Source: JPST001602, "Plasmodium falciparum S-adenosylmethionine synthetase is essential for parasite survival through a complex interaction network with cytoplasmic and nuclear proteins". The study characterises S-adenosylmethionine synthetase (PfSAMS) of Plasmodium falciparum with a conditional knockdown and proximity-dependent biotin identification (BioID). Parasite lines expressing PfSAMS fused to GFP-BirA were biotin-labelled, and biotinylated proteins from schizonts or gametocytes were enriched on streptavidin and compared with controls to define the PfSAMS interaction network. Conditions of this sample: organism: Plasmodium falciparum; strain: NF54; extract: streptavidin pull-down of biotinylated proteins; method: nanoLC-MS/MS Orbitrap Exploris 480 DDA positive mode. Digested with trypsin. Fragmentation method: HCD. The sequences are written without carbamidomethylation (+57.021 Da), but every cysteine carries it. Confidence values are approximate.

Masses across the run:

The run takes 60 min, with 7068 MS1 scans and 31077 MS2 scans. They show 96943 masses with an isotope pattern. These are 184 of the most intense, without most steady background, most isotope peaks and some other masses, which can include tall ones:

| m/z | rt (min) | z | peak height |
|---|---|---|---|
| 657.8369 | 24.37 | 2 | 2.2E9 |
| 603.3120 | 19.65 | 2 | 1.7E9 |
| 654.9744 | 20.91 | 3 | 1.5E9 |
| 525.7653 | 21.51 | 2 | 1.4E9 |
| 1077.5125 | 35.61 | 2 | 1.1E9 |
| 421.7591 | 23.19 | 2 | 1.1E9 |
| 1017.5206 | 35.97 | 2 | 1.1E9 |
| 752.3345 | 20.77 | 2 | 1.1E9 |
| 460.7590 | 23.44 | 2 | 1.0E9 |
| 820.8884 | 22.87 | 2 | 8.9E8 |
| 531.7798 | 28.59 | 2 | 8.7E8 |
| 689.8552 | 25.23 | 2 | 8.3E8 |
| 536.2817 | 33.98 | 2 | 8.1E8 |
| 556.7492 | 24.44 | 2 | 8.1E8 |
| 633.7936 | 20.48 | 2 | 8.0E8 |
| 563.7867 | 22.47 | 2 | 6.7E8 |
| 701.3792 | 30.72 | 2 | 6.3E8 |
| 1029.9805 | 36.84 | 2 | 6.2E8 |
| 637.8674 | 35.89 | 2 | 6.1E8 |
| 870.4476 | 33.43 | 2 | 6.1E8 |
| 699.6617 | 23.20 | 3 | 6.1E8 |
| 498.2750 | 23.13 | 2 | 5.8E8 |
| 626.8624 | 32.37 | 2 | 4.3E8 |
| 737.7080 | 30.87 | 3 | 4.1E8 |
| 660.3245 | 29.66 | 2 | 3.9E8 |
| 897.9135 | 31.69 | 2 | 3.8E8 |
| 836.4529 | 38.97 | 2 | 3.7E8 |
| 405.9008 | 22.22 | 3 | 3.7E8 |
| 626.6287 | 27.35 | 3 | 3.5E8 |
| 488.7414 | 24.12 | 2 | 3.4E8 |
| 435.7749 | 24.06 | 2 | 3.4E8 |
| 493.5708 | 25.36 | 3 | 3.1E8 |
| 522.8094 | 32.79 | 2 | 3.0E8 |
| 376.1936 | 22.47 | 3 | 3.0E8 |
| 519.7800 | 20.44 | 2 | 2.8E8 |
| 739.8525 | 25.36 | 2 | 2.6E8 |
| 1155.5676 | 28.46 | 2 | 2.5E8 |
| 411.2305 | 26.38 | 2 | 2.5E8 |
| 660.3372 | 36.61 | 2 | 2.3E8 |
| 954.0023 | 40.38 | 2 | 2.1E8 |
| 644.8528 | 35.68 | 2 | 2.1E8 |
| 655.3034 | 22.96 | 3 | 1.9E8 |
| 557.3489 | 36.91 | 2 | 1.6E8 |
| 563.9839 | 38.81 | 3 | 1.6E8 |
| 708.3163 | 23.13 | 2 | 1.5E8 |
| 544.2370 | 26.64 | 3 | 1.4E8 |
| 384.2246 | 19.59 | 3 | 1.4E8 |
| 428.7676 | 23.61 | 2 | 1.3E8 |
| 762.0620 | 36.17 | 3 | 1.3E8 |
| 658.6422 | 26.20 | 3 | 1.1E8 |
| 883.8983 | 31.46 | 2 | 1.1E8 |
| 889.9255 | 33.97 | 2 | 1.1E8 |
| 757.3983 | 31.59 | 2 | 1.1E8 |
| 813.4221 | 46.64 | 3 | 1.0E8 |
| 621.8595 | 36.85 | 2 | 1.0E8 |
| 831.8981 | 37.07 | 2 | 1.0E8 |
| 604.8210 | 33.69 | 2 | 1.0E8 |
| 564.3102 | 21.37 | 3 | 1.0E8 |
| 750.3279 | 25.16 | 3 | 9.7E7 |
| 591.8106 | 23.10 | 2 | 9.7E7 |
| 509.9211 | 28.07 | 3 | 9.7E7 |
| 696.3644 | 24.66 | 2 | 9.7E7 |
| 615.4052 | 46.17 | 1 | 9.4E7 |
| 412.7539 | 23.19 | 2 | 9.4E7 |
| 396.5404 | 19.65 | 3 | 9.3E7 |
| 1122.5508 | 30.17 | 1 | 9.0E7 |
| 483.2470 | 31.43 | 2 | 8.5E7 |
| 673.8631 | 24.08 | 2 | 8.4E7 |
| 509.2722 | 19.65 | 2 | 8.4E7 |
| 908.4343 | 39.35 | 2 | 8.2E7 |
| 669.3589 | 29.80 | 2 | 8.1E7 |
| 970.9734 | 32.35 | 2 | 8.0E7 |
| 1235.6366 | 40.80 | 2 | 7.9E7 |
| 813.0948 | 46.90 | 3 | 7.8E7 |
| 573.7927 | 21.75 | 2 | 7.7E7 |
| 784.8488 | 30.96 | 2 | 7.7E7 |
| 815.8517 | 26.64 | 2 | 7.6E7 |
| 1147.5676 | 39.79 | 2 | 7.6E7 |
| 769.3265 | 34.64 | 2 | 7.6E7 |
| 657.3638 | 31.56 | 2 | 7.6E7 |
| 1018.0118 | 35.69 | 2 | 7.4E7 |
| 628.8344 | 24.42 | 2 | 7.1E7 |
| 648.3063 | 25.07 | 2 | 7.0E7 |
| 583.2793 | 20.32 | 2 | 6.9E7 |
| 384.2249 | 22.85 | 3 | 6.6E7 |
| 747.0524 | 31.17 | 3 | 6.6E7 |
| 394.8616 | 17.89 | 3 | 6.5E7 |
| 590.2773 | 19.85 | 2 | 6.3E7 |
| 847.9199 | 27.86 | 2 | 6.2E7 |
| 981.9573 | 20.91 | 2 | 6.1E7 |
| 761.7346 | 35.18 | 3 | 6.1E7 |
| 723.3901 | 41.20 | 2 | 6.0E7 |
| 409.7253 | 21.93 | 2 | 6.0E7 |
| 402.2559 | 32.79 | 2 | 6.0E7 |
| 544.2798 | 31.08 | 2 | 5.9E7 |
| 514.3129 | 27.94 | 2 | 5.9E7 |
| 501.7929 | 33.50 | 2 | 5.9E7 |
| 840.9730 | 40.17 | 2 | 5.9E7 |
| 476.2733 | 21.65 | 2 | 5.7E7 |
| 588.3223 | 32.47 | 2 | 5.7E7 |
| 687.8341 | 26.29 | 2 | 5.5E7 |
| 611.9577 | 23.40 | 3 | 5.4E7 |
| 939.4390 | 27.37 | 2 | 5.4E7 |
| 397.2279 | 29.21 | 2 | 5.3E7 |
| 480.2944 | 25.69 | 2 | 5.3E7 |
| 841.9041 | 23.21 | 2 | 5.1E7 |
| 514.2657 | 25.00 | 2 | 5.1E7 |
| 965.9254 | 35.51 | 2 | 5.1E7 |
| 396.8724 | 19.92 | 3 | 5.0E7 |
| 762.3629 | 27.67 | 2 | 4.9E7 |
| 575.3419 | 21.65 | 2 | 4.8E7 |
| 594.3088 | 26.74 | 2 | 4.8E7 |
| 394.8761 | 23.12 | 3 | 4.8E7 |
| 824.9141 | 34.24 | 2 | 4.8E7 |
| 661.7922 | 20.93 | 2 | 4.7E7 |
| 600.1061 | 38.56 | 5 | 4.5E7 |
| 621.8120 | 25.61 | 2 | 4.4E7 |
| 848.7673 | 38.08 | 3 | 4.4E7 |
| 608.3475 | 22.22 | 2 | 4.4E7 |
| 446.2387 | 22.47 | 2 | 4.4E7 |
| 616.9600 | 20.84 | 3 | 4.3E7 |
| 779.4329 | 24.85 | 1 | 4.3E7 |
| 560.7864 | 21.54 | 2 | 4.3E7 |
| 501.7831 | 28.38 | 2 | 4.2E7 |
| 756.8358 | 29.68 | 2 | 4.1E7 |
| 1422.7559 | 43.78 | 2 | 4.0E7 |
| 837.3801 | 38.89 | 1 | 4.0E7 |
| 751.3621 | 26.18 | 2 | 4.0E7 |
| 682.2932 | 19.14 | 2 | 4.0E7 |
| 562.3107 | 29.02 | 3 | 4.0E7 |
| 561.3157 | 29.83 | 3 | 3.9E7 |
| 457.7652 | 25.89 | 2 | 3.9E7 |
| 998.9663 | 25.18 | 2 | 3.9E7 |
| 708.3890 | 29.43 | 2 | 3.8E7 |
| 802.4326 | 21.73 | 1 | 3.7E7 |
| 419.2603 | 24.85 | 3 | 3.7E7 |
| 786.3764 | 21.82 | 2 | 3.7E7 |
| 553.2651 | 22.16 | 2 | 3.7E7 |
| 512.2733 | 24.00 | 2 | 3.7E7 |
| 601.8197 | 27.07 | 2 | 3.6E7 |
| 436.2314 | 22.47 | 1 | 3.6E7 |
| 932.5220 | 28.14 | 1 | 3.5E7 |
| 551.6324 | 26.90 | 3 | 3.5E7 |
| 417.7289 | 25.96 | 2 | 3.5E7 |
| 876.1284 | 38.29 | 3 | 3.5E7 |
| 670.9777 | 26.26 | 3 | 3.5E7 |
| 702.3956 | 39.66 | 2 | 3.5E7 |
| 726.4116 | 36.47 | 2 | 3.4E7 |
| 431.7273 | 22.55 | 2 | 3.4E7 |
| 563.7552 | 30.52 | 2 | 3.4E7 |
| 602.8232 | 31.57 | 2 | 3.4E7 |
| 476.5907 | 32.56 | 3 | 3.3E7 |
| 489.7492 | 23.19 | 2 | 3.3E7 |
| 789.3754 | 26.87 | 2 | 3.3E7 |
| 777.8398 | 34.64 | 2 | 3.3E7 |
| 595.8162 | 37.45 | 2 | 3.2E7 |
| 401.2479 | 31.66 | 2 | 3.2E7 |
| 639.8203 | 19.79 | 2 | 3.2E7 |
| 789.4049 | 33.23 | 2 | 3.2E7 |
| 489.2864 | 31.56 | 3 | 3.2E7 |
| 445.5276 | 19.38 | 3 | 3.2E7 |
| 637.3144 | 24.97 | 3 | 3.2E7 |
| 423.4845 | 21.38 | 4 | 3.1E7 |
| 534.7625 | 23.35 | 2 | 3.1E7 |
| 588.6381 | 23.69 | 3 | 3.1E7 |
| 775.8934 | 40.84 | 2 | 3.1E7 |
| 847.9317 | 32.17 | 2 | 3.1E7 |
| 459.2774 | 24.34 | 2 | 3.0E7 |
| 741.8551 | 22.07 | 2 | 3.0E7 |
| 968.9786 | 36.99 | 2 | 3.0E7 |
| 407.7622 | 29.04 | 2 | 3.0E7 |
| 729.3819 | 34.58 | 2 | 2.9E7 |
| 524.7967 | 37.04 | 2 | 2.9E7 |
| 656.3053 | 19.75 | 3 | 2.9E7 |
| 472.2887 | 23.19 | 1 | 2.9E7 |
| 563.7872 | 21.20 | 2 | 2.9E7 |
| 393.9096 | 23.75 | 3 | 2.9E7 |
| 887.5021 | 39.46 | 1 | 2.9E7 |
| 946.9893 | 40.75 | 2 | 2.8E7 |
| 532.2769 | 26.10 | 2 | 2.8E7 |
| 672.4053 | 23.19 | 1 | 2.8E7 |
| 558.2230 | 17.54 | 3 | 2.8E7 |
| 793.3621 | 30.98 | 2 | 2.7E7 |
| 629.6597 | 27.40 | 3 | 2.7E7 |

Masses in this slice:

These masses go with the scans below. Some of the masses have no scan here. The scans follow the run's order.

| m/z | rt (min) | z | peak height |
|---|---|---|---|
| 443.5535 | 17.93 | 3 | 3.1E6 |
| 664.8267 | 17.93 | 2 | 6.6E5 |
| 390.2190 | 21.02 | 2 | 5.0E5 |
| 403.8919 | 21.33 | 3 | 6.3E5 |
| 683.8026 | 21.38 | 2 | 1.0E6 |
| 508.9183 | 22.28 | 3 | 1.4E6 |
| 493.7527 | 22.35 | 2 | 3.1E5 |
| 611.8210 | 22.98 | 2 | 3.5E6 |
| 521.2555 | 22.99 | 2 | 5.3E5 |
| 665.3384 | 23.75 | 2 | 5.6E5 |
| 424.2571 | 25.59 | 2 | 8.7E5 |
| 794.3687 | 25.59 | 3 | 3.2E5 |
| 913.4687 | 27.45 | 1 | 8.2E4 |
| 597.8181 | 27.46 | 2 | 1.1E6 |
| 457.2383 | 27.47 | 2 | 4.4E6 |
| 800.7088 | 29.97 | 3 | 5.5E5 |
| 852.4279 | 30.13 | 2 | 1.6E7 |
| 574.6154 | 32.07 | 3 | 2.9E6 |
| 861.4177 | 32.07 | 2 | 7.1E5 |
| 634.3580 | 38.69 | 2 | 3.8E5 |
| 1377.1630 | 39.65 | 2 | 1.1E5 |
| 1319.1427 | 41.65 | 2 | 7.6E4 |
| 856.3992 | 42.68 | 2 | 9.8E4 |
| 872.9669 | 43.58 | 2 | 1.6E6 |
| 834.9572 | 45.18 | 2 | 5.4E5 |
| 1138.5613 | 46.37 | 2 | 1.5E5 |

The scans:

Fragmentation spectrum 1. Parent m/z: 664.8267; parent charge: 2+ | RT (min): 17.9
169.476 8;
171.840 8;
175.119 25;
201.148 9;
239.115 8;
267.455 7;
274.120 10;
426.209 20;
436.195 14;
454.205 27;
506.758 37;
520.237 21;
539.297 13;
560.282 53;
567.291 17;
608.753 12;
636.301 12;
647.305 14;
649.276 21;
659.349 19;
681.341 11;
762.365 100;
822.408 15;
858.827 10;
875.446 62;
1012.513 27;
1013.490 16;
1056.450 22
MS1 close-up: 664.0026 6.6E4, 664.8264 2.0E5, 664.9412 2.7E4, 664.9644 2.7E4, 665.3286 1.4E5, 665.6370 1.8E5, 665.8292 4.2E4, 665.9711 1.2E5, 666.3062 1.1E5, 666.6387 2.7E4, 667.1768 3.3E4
Proposed peptide: GASTHILEESER
Chance of being right: 99%
Peak labels:
ion	m/z
y1	175.119
internal-TH	239.115
a5	426.209
b5-H2O	436.195
b5	454.205
y8++	506.758
y4	520.237
a6	539.297
b6	567.291
y5	649.276
y6	762.365
y7	875.446
y8	1012.513

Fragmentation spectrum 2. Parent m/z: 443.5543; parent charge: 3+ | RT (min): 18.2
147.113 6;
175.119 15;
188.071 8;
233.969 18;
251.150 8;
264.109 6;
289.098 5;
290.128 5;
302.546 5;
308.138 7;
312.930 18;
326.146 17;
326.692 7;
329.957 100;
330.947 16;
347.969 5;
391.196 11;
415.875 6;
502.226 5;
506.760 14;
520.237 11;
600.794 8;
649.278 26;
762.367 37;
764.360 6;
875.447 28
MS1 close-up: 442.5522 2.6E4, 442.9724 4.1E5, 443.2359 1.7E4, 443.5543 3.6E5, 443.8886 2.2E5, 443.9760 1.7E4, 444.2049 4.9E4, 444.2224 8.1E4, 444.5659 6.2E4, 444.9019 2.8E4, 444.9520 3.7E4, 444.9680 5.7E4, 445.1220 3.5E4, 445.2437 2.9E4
The same neutral mass as scan 1, in a different charge state and at about the same time. Shared peaks include scan 1's y1, y4, y5, y6, y7 and y8++.
Proposed peptide: GASTHILEESER
Chance of being right: 99%
Peak labels:
ion	m/z
y1	175.119
internal-STH-H2O	308.138
internal-STH	326.146
y3	391.196
y4-H2O	502.226
y8++	506.760
y4	520.237
y10++	600.794
y5	649.278
y6	762.367
y7	875.447

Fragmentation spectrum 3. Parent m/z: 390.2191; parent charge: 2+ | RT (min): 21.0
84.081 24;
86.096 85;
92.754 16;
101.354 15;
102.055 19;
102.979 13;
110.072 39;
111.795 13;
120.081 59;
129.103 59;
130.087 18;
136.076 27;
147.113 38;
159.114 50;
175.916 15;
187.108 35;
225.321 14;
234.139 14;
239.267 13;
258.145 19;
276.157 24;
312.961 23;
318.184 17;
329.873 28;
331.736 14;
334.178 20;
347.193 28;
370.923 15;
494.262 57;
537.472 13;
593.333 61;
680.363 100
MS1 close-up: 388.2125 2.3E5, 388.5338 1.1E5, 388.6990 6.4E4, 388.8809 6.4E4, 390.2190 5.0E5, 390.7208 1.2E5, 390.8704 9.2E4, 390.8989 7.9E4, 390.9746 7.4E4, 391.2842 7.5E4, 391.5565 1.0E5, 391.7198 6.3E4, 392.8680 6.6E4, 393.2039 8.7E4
Proposed peptide: VSVFAEK
Chance of being right: 99%
Peak labels:
ion	m/z
imm K-NH3	84.081
imm E	102.055
imm F	120.081
y1-H2O	129.103
y1-NH3	130.087
y1	147.113
a2	159.114
b2	187.108
y2-H2O	258.145
y2	276.157
internal-VFA	318.184
internal-SVF	334.178
y3	347.193
y4	494.262
y5	593.333
y6	680.363

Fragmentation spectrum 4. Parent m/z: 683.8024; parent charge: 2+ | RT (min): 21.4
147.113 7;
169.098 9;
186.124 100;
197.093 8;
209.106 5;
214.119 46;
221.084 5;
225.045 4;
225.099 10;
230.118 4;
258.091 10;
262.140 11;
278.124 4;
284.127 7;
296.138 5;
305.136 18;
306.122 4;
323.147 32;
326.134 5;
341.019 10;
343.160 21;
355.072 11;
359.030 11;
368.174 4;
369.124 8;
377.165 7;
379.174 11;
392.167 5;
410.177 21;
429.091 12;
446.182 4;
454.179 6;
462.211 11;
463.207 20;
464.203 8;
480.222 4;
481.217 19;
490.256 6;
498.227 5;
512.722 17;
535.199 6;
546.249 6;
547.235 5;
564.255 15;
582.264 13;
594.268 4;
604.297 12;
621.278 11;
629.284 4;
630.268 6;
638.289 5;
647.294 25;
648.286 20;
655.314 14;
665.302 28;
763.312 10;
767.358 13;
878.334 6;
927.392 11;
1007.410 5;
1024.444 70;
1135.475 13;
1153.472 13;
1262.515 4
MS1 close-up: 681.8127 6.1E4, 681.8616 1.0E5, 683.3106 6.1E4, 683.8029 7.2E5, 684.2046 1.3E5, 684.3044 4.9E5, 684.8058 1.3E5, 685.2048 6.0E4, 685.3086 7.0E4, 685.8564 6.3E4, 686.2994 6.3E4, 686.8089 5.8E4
Proposed peptide: NVEPCYNLDDK
Chance of being right: 99%
Peak labels:
ion	m/z
y1	147.113
a2	186.124
b2-NH3	197.093
b2	214.119
internal-PC	258.091
y2	262.140
b3-NH3	326.134
b3	343.160
y3	377.165
y7++	464.203
y4	490.256
y8++	512.722
internal-PCYN	535.199
y5	604.297
internal-PCYNL	648.286
b6	763.312
y6	767.358
y7	927.392
y8-NH3	1007.410
y8	1024.444
y9-H2O	1135.475
y9	1153.472

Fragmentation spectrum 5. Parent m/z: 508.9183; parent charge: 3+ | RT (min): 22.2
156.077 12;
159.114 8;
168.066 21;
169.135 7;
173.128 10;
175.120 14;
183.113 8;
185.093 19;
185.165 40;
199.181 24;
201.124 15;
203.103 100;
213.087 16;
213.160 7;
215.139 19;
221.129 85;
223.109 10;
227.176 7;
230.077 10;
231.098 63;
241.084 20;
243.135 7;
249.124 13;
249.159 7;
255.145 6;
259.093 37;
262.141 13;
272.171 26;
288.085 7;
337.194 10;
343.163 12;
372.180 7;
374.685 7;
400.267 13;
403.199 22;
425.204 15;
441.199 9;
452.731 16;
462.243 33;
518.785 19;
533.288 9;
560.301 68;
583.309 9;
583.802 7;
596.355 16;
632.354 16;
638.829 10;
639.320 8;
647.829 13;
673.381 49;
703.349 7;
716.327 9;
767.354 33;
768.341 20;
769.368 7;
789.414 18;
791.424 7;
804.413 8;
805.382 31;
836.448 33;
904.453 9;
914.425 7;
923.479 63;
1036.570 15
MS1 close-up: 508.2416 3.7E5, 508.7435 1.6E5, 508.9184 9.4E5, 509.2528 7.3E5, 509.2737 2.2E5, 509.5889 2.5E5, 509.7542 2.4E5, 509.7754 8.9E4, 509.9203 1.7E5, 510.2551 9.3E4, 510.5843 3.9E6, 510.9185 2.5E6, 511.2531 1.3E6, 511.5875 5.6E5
Proposed peptide: TEEELSYICKPR
Chance of being right: 99%
Peak labels:
ion	m/z
internal-LS-CO	173.128
y1	175.120
internal-LS-H2O	183.113
internal-LS	201.124
a2	203.103
b2-H2O	213.087
internal-EL-CO	215.139
b2	231.098
internal-EE-H2O	241.084
internal-EL	243.135
y2-NH3	255.145
internal-EE	259.093
y2	272.171
y5++	337.194
internal-EEL	372.180
y3	400.267
y7++	462.243
y8++	518.785
y4	560.301
y9++	583.309
y10-H2O++	638.829
y10-NH3++	639.320
y10++	647.829
y5	673.381
y11-H2O++	703.349
y6	836.448
y7	923.479
y8	1036.570

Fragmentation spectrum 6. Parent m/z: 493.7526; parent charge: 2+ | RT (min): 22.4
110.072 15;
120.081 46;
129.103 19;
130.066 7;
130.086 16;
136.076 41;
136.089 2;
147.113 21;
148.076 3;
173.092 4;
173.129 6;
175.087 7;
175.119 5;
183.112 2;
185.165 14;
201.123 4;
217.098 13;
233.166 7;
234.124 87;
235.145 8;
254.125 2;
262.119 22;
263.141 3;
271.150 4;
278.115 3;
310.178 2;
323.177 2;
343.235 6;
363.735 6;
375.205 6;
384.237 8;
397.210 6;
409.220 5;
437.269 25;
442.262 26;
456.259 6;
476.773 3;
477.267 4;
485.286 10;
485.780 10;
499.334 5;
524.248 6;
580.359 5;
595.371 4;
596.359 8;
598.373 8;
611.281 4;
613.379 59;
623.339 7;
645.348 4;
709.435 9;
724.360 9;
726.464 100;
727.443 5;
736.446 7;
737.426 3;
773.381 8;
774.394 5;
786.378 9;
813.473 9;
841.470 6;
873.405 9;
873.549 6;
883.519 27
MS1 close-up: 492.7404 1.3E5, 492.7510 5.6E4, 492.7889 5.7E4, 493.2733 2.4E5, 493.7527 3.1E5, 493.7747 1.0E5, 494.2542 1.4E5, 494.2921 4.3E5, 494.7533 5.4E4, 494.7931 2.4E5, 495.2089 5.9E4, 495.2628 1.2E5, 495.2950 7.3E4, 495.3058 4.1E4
Proposed peptide: ISYVDAYR
Chance of being right: 90%
Peak labels:
ion	m/z
imm Y	136.076
a2	173.129
y1	175.119
b2-H2O	183.112
b2	201.123
y3	409.220
y4	524.248
y6	786.378
y7	873.405

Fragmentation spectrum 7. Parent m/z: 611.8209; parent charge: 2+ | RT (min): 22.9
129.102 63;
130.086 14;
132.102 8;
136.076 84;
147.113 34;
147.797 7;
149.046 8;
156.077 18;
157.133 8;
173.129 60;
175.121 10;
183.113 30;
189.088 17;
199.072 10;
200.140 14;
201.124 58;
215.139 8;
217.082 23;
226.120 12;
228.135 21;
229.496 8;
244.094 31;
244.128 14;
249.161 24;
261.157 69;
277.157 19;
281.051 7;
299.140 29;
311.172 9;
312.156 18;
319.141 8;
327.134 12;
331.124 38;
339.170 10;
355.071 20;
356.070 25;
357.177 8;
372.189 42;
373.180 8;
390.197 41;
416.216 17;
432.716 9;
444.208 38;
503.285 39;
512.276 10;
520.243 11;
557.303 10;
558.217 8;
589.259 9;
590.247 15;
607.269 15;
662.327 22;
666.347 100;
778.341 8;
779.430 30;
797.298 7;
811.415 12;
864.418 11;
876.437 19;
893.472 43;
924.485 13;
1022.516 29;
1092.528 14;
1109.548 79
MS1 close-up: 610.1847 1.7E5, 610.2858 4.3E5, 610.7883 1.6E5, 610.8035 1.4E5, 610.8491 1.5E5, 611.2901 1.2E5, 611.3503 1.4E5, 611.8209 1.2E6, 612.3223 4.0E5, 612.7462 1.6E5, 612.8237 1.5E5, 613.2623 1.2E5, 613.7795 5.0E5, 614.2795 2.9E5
Proposed peptide: ISENIYIENK
Chance of being right: 99%
Peak labels:
ion	m/z
y1-H2O	129.102
y1-NH3	130.086
imm Y	136.076
y1	147.113
a2	173.129
b2-H2O	183.113
internal-SE-CO	189.088
internal-SE-H2O	199.072
internal-NI-CO	200.140
b2	201.124
internal-SE	217.082
internal-NI	228.135
internal-EN	244.094
y2-NH3	244.128
internal-IY-CO	249.161
y2	261.157
internal-IY	277.157
b3-H2O	312.156
internal-SEN	331.124
internal-ENI	357.177
y3-H2O	372.189
y3	390.197
a4	416.216
b4	444.208
y4	503.285
internal-ENIY	520.243
y5	666.347
y6	779.430
y7	893.472
y8	1022.516
y9-NH3	1092.528
y9	1109.548

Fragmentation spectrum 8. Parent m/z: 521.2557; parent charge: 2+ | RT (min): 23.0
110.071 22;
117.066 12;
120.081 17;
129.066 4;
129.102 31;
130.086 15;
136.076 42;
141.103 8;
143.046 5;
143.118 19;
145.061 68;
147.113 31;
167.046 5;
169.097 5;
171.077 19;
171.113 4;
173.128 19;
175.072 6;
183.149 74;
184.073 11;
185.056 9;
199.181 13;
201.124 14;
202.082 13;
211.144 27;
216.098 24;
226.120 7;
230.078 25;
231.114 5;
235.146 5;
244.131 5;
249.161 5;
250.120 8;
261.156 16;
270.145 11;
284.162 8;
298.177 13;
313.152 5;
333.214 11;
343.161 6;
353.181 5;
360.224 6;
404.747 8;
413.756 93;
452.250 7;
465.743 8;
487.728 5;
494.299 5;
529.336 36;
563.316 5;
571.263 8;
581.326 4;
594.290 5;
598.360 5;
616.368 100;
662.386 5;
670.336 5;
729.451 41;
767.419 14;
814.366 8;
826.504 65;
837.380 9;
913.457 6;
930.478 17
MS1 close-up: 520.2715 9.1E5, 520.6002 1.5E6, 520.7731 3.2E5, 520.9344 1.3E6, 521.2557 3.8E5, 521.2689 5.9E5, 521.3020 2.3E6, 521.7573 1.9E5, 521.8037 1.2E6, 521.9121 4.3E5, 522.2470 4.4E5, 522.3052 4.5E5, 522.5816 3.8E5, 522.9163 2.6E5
Proposed peptide: GINYFADNK
Chance of being right: 90%
Peak labels:
ion	m/z
imm F	120.081
y1-H2O	129.102
y1-NH3	130.086
imm Y	136.076
a2	143.118
y1	147.113
b2	171.113
y2-NH3	244.131
y2	261.156
y5	594.290
Another precursor seems to contribute: SGAPISPVSVK (2+), giving b2 145.061, b3 216.098, b4 313.152, y3 333.214, y5 529.336, y6 616.368, y7 729.451, y8 826.504

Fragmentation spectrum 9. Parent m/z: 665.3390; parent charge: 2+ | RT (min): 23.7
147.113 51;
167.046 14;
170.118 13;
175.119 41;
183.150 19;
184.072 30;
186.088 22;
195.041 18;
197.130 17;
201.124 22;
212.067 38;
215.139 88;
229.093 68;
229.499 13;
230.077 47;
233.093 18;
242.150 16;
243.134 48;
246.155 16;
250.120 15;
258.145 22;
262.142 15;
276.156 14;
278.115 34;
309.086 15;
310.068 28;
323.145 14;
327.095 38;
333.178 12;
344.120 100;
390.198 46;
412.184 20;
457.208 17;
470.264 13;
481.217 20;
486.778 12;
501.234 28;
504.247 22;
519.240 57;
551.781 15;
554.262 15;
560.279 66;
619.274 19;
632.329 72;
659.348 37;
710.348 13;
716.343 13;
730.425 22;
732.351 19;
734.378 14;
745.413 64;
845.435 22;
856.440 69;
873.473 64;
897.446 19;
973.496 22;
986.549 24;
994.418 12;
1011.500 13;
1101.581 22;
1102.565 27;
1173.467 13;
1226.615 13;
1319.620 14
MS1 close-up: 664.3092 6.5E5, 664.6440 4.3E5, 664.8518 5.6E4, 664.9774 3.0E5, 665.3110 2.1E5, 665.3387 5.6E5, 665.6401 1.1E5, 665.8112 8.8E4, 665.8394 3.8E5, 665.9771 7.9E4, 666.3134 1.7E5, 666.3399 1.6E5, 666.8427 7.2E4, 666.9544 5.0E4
Proposed peptide: NNDIQIIENEK
Chance of being right: 99%
Peak labels:
ion	m/z
y1	147.113
b2-NH3	212.067
internal-IE-CO	215.139
b2	229.093
internal-ND	230.077
internal-IQ	242.150
internal-IE	243.134
y2-H2O	258.145
y2	276.156
b3-NH3	327.095
b3	344.120
y3	390.198
b4	457.208
internal-DIQI	470.264
y4-H2O	501.234
y4	519.240
y5	632.329
y6	745.413
y7-NH3	856.440
y7	873.473
y8	986.549
y9	1101.581

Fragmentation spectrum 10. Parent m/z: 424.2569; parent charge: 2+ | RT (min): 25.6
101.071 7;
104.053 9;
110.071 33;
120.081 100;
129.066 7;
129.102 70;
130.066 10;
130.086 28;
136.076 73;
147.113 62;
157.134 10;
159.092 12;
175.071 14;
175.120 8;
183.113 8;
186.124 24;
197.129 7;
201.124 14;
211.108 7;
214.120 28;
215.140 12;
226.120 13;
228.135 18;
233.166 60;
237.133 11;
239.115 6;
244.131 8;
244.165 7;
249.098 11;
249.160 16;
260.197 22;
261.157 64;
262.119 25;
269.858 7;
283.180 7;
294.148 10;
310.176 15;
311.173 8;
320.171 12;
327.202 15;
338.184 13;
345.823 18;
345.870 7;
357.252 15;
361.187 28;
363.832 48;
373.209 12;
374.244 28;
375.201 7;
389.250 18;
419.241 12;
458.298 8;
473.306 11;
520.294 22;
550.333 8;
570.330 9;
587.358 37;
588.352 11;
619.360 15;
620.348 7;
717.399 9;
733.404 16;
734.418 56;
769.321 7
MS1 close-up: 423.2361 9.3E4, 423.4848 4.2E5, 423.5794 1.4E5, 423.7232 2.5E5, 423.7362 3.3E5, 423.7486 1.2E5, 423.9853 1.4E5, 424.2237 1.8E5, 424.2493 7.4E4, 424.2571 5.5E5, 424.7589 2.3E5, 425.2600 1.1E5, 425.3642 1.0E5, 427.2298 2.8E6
Proposed peptide: IFNVINK
Chance of being right: 60%
Other candidates: IFNNVLK (prob. 25%); other (prob. 15%)
Different peptides fit this precursor.
Peak labels, assuming the first:
ion	m/z
imm F	120.081
y1-H2O	129.102
y1-NH3	130.086
y1	147.113
a2	233.166
y2-NH3	244.131
b2	261.157
internal-NVI	327.202
internal-FNV	361.187
y3	374.244
b3	375.201
y4	473.306
b5-NH3	570.330
b5	587.358
y6-NH3	717.399
y6	734.418

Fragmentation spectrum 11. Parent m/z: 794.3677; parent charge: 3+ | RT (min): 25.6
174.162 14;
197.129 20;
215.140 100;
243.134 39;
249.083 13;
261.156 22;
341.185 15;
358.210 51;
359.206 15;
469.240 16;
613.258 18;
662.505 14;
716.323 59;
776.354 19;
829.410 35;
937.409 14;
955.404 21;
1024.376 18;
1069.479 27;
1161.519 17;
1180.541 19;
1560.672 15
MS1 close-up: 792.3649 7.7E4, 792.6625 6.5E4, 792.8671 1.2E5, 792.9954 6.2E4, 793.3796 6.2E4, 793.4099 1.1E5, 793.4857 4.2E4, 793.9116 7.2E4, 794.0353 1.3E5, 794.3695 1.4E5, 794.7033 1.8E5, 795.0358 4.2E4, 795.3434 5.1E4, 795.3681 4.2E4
Proposed peptide: EILLEDHDVDNEEINDEPNK at M+1
Chance of being right: 90%
Peak labels:
ion	m/z
a2	215.140
b2	243.134
y2	261.156
y3-NH3	341.185
y3	358.210
y4-H2O	469.240
y6	716.323
b13++	776.354
y7	829.410
y18++	1069.479

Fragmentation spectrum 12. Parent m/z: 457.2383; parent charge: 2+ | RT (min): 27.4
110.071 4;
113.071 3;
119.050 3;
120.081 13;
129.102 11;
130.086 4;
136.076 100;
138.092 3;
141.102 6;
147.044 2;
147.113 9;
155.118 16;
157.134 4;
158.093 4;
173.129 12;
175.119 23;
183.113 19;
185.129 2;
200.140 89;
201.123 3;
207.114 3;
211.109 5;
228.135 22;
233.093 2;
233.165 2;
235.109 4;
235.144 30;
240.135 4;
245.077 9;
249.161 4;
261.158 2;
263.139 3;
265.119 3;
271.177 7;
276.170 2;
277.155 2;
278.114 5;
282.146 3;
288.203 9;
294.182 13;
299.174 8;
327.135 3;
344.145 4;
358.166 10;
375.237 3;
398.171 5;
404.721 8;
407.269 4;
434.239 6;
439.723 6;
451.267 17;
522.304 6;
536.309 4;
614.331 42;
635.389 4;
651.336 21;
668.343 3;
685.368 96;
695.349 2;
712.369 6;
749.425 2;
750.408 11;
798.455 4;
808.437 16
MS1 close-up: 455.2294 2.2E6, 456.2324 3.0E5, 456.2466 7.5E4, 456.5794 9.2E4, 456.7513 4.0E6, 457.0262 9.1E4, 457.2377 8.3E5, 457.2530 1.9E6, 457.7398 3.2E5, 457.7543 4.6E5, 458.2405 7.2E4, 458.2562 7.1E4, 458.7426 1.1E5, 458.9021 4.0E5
Proposed peptide: YVDELFK
Chance of being right: 99%
Peak labels:
ion	m/z
imm F	120.081
y1-H2O	129.102
y1-NH3	130.086
imm Y	136.076
y1	147.113
a2	235.144
b2	263.139
y2-H2O	276.170
y2-NH3	277.155
y2	294.182
internal-VDE	344.145
y3	407.269
y4	536.309
y5	651.336
y6	750.408

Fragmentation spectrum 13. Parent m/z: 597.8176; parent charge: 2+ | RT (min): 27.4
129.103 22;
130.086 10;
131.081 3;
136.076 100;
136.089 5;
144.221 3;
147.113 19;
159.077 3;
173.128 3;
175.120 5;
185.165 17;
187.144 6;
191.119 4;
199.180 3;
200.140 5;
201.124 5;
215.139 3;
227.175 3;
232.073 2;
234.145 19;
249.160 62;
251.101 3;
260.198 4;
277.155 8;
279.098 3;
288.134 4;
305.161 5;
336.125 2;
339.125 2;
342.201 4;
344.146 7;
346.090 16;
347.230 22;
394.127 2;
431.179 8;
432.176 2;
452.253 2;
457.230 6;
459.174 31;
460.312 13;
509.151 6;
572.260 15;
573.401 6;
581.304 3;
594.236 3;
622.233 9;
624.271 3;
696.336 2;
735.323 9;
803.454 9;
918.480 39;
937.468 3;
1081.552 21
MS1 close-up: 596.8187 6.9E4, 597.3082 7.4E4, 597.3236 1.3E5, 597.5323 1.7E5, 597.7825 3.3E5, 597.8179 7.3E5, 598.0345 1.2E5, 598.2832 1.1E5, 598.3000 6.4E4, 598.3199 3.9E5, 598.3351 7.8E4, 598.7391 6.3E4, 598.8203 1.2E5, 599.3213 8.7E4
Proposed peptide: IYDDDIIISK
Chance of being right: 99%
Peak labels:
ion	m/z
y1-H2O	129.103
y1-NH3	130.086
imm Y	136.076
y1	147.113
internal-IS-CO	173.128
internal-II-CO	199.180
internal-IS	201.124
internal-II	227.175
y2	234.145
a2	249.160
internal-YD-CO	251.101
b2	277.155
internal-YD	279.098
internal-DII	342.201
internal-DDI	344.146
internal-DDD	346.090
y3	347.230
internal-YDD	394.127
internal-DDII	457.230
internal-DDDI	459.174
y4	460.312
internal-YDDD	509.151
y5	573.401
b5	622.233
b6	735.323
y7	803.454
y8	918.480
y9	1081.552

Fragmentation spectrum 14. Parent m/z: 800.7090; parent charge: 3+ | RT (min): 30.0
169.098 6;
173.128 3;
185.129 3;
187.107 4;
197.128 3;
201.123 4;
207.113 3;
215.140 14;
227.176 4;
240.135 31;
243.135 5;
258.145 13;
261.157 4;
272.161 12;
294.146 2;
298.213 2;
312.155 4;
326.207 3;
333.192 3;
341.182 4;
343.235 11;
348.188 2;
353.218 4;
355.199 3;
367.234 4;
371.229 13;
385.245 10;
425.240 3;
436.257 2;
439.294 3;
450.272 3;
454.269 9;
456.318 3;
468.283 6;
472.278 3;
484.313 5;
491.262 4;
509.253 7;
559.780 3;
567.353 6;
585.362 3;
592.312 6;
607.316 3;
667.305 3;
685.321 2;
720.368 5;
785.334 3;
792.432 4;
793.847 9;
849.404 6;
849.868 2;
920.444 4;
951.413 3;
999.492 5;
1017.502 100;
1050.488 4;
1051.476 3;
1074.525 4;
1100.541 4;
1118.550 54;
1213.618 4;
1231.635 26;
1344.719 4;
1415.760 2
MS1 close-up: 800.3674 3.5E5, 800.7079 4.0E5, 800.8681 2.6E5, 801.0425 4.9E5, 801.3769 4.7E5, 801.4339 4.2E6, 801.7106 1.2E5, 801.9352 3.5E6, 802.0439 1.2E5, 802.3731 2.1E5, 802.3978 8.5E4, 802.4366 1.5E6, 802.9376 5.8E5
Proposed peptide: EISLLEEPLNENSDSHNMSNK
Chance of being right: 60%
Other candidates: other (prob. 40%)
Peak labels:
ion	m/z
a2	215.140
b2	243.135
y2	261.157
b3-H2O	312.155
y3	348.188
b4-H2O	425.240
y14-NH3++	785.334
y14++	793.847
y15-NH3++	849.868
Another precursor seems to contribute: VSALLTPAEQTGTWK (2+), giving b2 187.107, b3 258.145, y2 333.192, b4 371.229, b5 484.313, y4 491.262, b6 585.362, y5 592.312, y6 720.368, y8 920.444, y9 1017.502, y10 1118.550, y11 1231.635, y12 1344.719, y13 1415.760

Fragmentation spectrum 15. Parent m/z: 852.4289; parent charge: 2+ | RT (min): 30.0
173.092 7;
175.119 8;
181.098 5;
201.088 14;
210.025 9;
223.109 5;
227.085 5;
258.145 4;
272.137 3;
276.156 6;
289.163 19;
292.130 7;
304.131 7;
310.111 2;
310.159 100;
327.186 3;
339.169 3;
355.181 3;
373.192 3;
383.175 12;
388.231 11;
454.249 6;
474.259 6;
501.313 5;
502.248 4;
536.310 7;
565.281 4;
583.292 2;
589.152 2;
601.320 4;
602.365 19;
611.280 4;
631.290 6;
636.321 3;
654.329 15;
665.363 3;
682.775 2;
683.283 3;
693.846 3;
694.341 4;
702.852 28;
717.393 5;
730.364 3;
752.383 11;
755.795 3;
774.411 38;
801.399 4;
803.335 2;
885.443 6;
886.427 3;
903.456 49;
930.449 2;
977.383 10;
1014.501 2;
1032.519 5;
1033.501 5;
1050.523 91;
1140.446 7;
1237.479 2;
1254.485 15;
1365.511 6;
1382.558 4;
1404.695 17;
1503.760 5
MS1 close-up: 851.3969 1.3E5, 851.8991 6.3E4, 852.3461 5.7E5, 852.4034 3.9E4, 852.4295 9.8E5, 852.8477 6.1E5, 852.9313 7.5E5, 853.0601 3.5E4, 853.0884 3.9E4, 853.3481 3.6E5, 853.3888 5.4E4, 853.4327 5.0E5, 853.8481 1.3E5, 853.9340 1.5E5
Proposed peptide: AEVK[+226.0776]FEGDTLVNR
Chance of being right: 90%
Peak labels:
ion	m/z
a2	173.092
y1	175.119
b2	201.088
y2-NH3	272.137
y2	289.163
y3	388.231
internal-VK[+226.0776]	454.249
y4	501.313
internal-K[+226.0776]F	502.248
internal-EVK[+226.0776]-H2O	565.281
internal-EVK[+226.0776]	583.292
internal-VK[+226.0776]F	601.320
y5	602.365
internal-K[+226.0776]FE	631.290
b4-H2O	636.321
b4	654.329
y10-H2O++	693.846
y10-NH3++	694.341
y10++	702.852
y6	717.393
internal-EVK[+226.0776]F	730.364
y11++	752.383
y7	774.411
b5	801.399
y8-H2O	885.443
y8-NH3	886.427
y8	903.456
b6	930.449
y9-H2O	1032.519
y9-NH3	1033.501
y9	1050.523
y10	1404.695
y11	1503.760

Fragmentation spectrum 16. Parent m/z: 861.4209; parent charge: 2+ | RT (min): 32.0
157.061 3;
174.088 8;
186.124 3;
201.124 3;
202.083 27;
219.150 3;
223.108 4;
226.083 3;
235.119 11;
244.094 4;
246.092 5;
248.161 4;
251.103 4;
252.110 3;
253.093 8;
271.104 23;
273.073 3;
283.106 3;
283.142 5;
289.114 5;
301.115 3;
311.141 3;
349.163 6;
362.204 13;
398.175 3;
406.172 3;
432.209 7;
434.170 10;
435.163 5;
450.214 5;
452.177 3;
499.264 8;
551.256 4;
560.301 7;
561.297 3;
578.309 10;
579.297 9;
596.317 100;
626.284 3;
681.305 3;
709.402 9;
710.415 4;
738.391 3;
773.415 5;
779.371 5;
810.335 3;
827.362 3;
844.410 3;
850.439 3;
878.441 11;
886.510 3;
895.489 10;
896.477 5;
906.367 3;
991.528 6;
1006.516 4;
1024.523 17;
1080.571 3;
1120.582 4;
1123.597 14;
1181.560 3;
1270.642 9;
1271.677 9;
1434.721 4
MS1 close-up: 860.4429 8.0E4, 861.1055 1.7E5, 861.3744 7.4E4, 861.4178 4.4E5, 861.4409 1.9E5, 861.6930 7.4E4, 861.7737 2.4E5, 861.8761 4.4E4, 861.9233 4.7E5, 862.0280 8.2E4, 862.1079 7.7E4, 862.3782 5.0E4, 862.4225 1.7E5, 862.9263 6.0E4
Proposed peptide: NSSYFVEWIPHNTK
Chance of being right: 99%
Peak labels:
ion	m/z
a2	174.088
b2	202.083
internal-SY-CO	223.108
internal-PH	235.119
y2	248.161
internal-SY	251.103
internal-HN	252.110
b3-H2O	271.104
b3	289.114
internal-YF	311.141
internal-PHN	349.163
y3	362.204
internal-SYF	398.175
b4-H2O	434.170
internal-PHNT	450.214
b4	452.177
y4	499.264
y5-H2O	578.309
y5	596.317
y6	709.402
b7-NH3	810.335
b7	827.362
y7	895.489
y8-H2O	1006.516
y8	1024.523
y9	1123.597

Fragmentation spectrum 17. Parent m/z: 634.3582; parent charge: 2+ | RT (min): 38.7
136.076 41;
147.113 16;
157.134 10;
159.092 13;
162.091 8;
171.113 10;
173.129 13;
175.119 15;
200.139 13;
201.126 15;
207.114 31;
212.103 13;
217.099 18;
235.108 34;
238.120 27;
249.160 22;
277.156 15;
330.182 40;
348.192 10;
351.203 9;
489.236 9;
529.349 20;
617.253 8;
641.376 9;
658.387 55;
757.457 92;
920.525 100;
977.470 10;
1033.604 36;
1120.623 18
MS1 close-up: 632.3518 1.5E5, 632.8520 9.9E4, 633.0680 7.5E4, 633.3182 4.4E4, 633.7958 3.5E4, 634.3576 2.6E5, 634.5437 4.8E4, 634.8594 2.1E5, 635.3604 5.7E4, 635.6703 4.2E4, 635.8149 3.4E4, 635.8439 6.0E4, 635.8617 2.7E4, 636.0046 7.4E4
Proposed peptide: FSLYVEQLIR
Chance of being right: 99%
Peak labels:
ion	m/z
imm Y	136.076
y1	175.119
a2	207.114
b2-H2O	217.099
b2	235.108
internal-LY-CO	249.160
internal-LY	277.156
b3-H2O	330.182
b3	348.192
y4	529.349
y5	658.387
y6	757.457
y7	920.525
y8	1033.604
y9	1120.623

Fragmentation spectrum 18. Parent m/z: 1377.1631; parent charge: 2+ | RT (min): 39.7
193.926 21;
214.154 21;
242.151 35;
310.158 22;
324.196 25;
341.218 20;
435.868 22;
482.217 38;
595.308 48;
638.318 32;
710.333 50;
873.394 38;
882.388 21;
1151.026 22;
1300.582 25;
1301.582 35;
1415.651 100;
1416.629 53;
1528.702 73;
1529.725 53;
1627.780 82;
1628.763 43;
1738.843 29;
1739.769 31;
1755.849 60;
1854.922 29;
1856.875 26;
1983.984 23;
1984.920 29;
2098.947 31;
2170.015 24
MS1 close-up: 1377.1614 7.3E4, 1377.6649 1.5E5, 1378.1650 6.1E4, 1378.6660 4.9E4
Proposed peptide: QLVENADEVQVIDNEALYDICFR
Chance of being right: 99%
Peak labels:
ion	m/z
a2	214.154
b2	242.151
b3-NH3	324.196
b3	341.218
y3	482.217
y4	595.308
b6-NH3	638.318
y5	710.333
y6	873.394
b8-NH3	882.388
y10	1300.582
y10 iso1	1301.582
y11	1415.651
y12	1528.702
y13	1627.780
y14-NH3	1738.843
y14	1755.849
y15	1854.922
y16	1983.984
y17	2098.947
y18	2170.015

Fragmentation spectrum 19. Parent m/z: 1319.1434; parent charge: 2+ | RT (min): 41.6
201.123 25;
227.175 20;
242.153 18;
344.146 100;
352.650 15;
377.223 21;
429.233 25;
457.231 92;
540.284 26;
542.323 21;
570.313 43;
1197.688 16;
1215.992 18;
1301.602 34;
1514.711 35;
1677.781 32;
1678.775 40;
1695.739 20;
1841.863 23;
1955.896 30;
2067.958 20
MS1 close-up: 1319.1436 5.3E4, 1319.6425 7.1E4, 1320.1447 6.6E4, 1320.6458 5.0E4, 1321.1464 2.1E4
Proposed peptide: IDDIILNYYNVDSESTLEYMVK
Chance of being right: 90%
Peak labels:
ion	m/z
a2	201.123
internal-II	227.175
b3	344.146
y3	377.223
a4	429.233
b4	457.231
y4	540.284
a5	542.323
b5	570.313
y11	1301.602
y13	1514.711
y14	1677.781
y14 iso1	1678.775
y17	2067.958

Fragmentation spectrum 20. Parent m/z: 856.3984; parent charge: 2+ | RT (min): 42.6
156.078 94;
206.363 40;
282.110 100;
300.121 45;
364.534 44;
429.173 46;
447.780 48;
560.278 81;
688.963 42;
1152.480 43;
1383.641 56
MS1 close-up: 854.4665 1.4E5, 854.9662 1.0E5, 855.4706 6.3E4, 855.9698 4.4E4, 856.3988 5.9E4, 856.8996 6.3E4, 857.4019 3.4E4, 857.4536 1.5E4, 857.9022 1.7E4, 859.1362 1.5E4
Proposed peptide: DPSFLIQEAFYNMH
Chance of being right: 60%
Other candidates: other (prob. 40%)
Peak labels:
ion	m/z
y1	156.078
b3-H2O	282.110
b3	300.121
b4-H2O	429.173
b5	560.278

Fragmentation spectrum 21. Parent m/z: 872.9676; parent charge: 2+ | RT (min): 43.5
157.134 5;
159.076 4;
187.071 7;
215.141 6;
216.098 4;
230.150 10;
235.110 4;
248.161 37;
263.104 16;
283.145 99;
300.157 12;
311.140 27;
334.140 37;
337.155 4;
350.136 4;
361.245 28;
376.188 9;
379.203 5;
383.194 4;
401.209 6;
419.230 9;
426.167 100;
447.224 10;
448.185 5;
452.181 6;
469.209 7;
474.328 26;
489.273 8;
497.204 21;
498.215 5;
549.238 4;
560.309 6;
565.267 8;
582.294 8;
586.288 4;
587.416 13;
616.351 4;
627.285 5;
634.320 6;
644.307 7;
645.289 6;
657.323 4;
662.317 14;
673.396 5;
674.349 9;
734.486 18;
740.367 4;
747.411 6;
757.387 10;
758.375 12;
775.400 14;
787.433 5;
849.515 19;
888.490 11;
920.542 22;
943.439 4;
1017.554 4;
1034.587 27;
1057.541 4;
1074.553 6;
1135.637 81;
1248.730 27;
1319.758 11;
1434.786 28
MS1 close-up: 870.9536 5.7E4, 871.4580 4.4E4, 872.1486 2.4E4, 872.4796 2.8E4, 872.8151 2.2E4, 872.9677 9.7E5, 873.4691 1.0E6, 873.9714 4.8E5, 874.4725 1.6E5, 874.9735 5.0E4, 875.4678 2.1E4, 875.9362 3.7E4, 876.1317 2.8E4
Proposed peptide: YFDALTNADFLLITK
Chance of being right: 99%
Peak labels:
ion	m/z
internal-DA-CO	159.076
internal-DA	187.071
internal-LT	215.141
internal-TN	216.098
y2-H2O	230.150
internal-FD-CO	235.110
y2	248.161
internal-FD	263.104
a2	283.145
internal-DAL	300.157
b2	311.140
internal-FDA	334.140
y3	361.245
internal-DFL	376.188
b3	426.167
internal-FDAL	447.224
internal-NADF	448.185
a4	469.209
y4	474.328
internal-DFLL	489.273
b4	497.204
y5	587.416
y11-NH3++	616.351
y6	734.486
y7	849.515
y8	920.542
y9-NH3	1017.554
y9	1034.587
y10	1135.637
y11	1248.730
y12	1319.758
y13	1434.786

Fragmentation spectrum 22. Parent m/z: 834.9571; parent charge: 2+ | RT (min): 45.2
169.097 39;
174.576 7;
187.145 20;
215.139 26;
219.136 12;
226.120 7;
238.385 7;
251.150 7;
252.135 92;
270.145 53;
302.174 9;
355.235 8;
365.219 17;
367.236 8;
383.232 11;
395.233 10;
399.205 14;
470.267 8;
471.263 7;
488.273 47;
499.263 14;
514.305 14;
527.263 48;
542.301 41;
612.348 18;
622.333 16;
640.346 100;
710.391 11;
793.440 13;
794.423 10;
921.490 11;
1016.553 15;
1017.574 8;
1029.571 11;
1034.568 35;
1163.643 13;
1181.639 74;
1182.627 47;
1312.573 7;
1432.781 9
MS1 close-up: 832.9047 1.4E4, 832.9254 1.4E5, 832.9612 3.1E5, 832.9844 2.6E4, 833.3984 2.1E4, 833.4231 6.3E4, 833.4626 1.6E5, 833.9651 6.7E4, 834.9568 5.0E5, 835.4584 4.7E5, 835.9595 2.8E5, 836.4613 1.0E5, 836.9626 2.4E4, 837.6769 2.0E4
Proposed peptide: EFLHLPPSIFPATLS
Chance of being right: 90%
Peak labels:
ion	m/z
internal-PA	169.097
internal-TL-CO	187.145
internal-TL	215.139
y2	219.136
internal-LH	251.150
internal-PAT-H2O	252.135
internal-PAT	270.145
y3-H2O	302.174
internal-PATL	383.232
internal-LPPS	395.233
y5-H2O	470.267
y5	488.273
b4	527.263
internal-PPSIF	542.301
b5-H2O	622.333
b5	640.346
b8	921.490
b9-H2O	1016.553
y10	1029.571
b9	1034.568
b10-H2O	1163.643
b10	1181.639
b13-H2O	1432.781

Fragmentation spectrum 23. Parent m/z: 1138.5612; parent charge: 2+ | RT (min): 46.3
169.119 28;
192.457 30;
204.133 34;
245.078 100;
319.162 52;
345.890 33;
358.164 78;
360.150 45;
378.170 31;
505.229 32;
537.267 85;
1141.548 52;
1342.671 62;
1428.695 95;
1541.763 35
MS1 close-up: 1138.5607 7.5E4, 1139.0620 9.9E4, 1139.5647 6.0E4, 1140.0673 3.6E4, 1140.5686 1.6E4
Proposed peptide: DEIFETISSLEFNTIAFDGK
Chance of being right: 90%
Peak labels:
ion	m/z
y2	204.133
b2	245.078
y3	319.162
b3	358.164
b4	505.229
y5	537.267
y10	1141.548
y13	1428.695
y14	1541.763

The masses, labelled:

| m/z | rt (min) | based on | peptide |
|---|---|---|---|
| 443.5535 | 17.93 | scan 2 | GASTHILEESER |
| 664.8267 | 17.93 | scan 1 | GASTHILEESER |
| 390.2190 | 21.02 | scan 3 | VSVFAEK |
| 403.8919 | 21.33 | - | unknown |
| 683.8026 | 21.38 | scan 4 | NVEPCYNLDDK |
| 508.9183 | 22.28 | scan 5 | TEEELSYICKPR |
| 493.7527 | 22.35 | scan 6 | ISYVDAYR |
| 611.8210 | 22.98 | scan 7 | ISENIYIENK |
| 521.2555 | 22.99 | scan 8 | GINYFADNK |
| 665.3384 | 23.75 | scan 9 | NNDIQIIENEK |
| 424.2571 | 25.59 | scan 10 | IFNVINK (uncertain) |
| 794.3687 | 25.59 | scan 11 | EILLEDHDVDNEEINDEPNK at M+1 |
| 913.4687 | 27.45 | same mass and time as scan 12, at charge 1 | YVDELFK |
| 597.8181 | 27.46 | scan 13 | IYDDDIIISK |
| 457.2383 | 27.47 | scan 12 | YVDELFK |
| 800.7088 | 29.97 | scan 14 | EISLLEEPLNENSDSHNMSNK (uncertain) |
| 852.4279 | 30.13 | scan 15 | AEVK[+226.0776]FEGDTLVNR |
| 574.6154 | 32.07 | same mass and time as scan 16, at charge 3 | NSSYFVEWIPHNTK |
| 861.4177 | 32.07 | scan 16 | NSSYFVEWIPHNTK |
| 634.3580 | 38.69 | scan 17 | FSLYVEQLIR |
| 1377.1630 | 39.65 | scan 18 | QLVENADEVQVIDNEALYDICFR |
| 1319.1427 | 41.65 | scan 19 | IDDIILNYYNVDSESTLEYMVK |
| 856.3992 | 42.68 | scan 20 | DPSFLIQEAFYNMH (uncertain) |
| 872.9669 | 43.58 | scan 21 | YFDALTNADFLLITK |
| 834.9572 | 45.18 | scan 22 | EFLHLPPSIFPATLS |
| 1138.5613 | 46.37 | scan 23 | DEIFETISSLEFNTIAFDGK |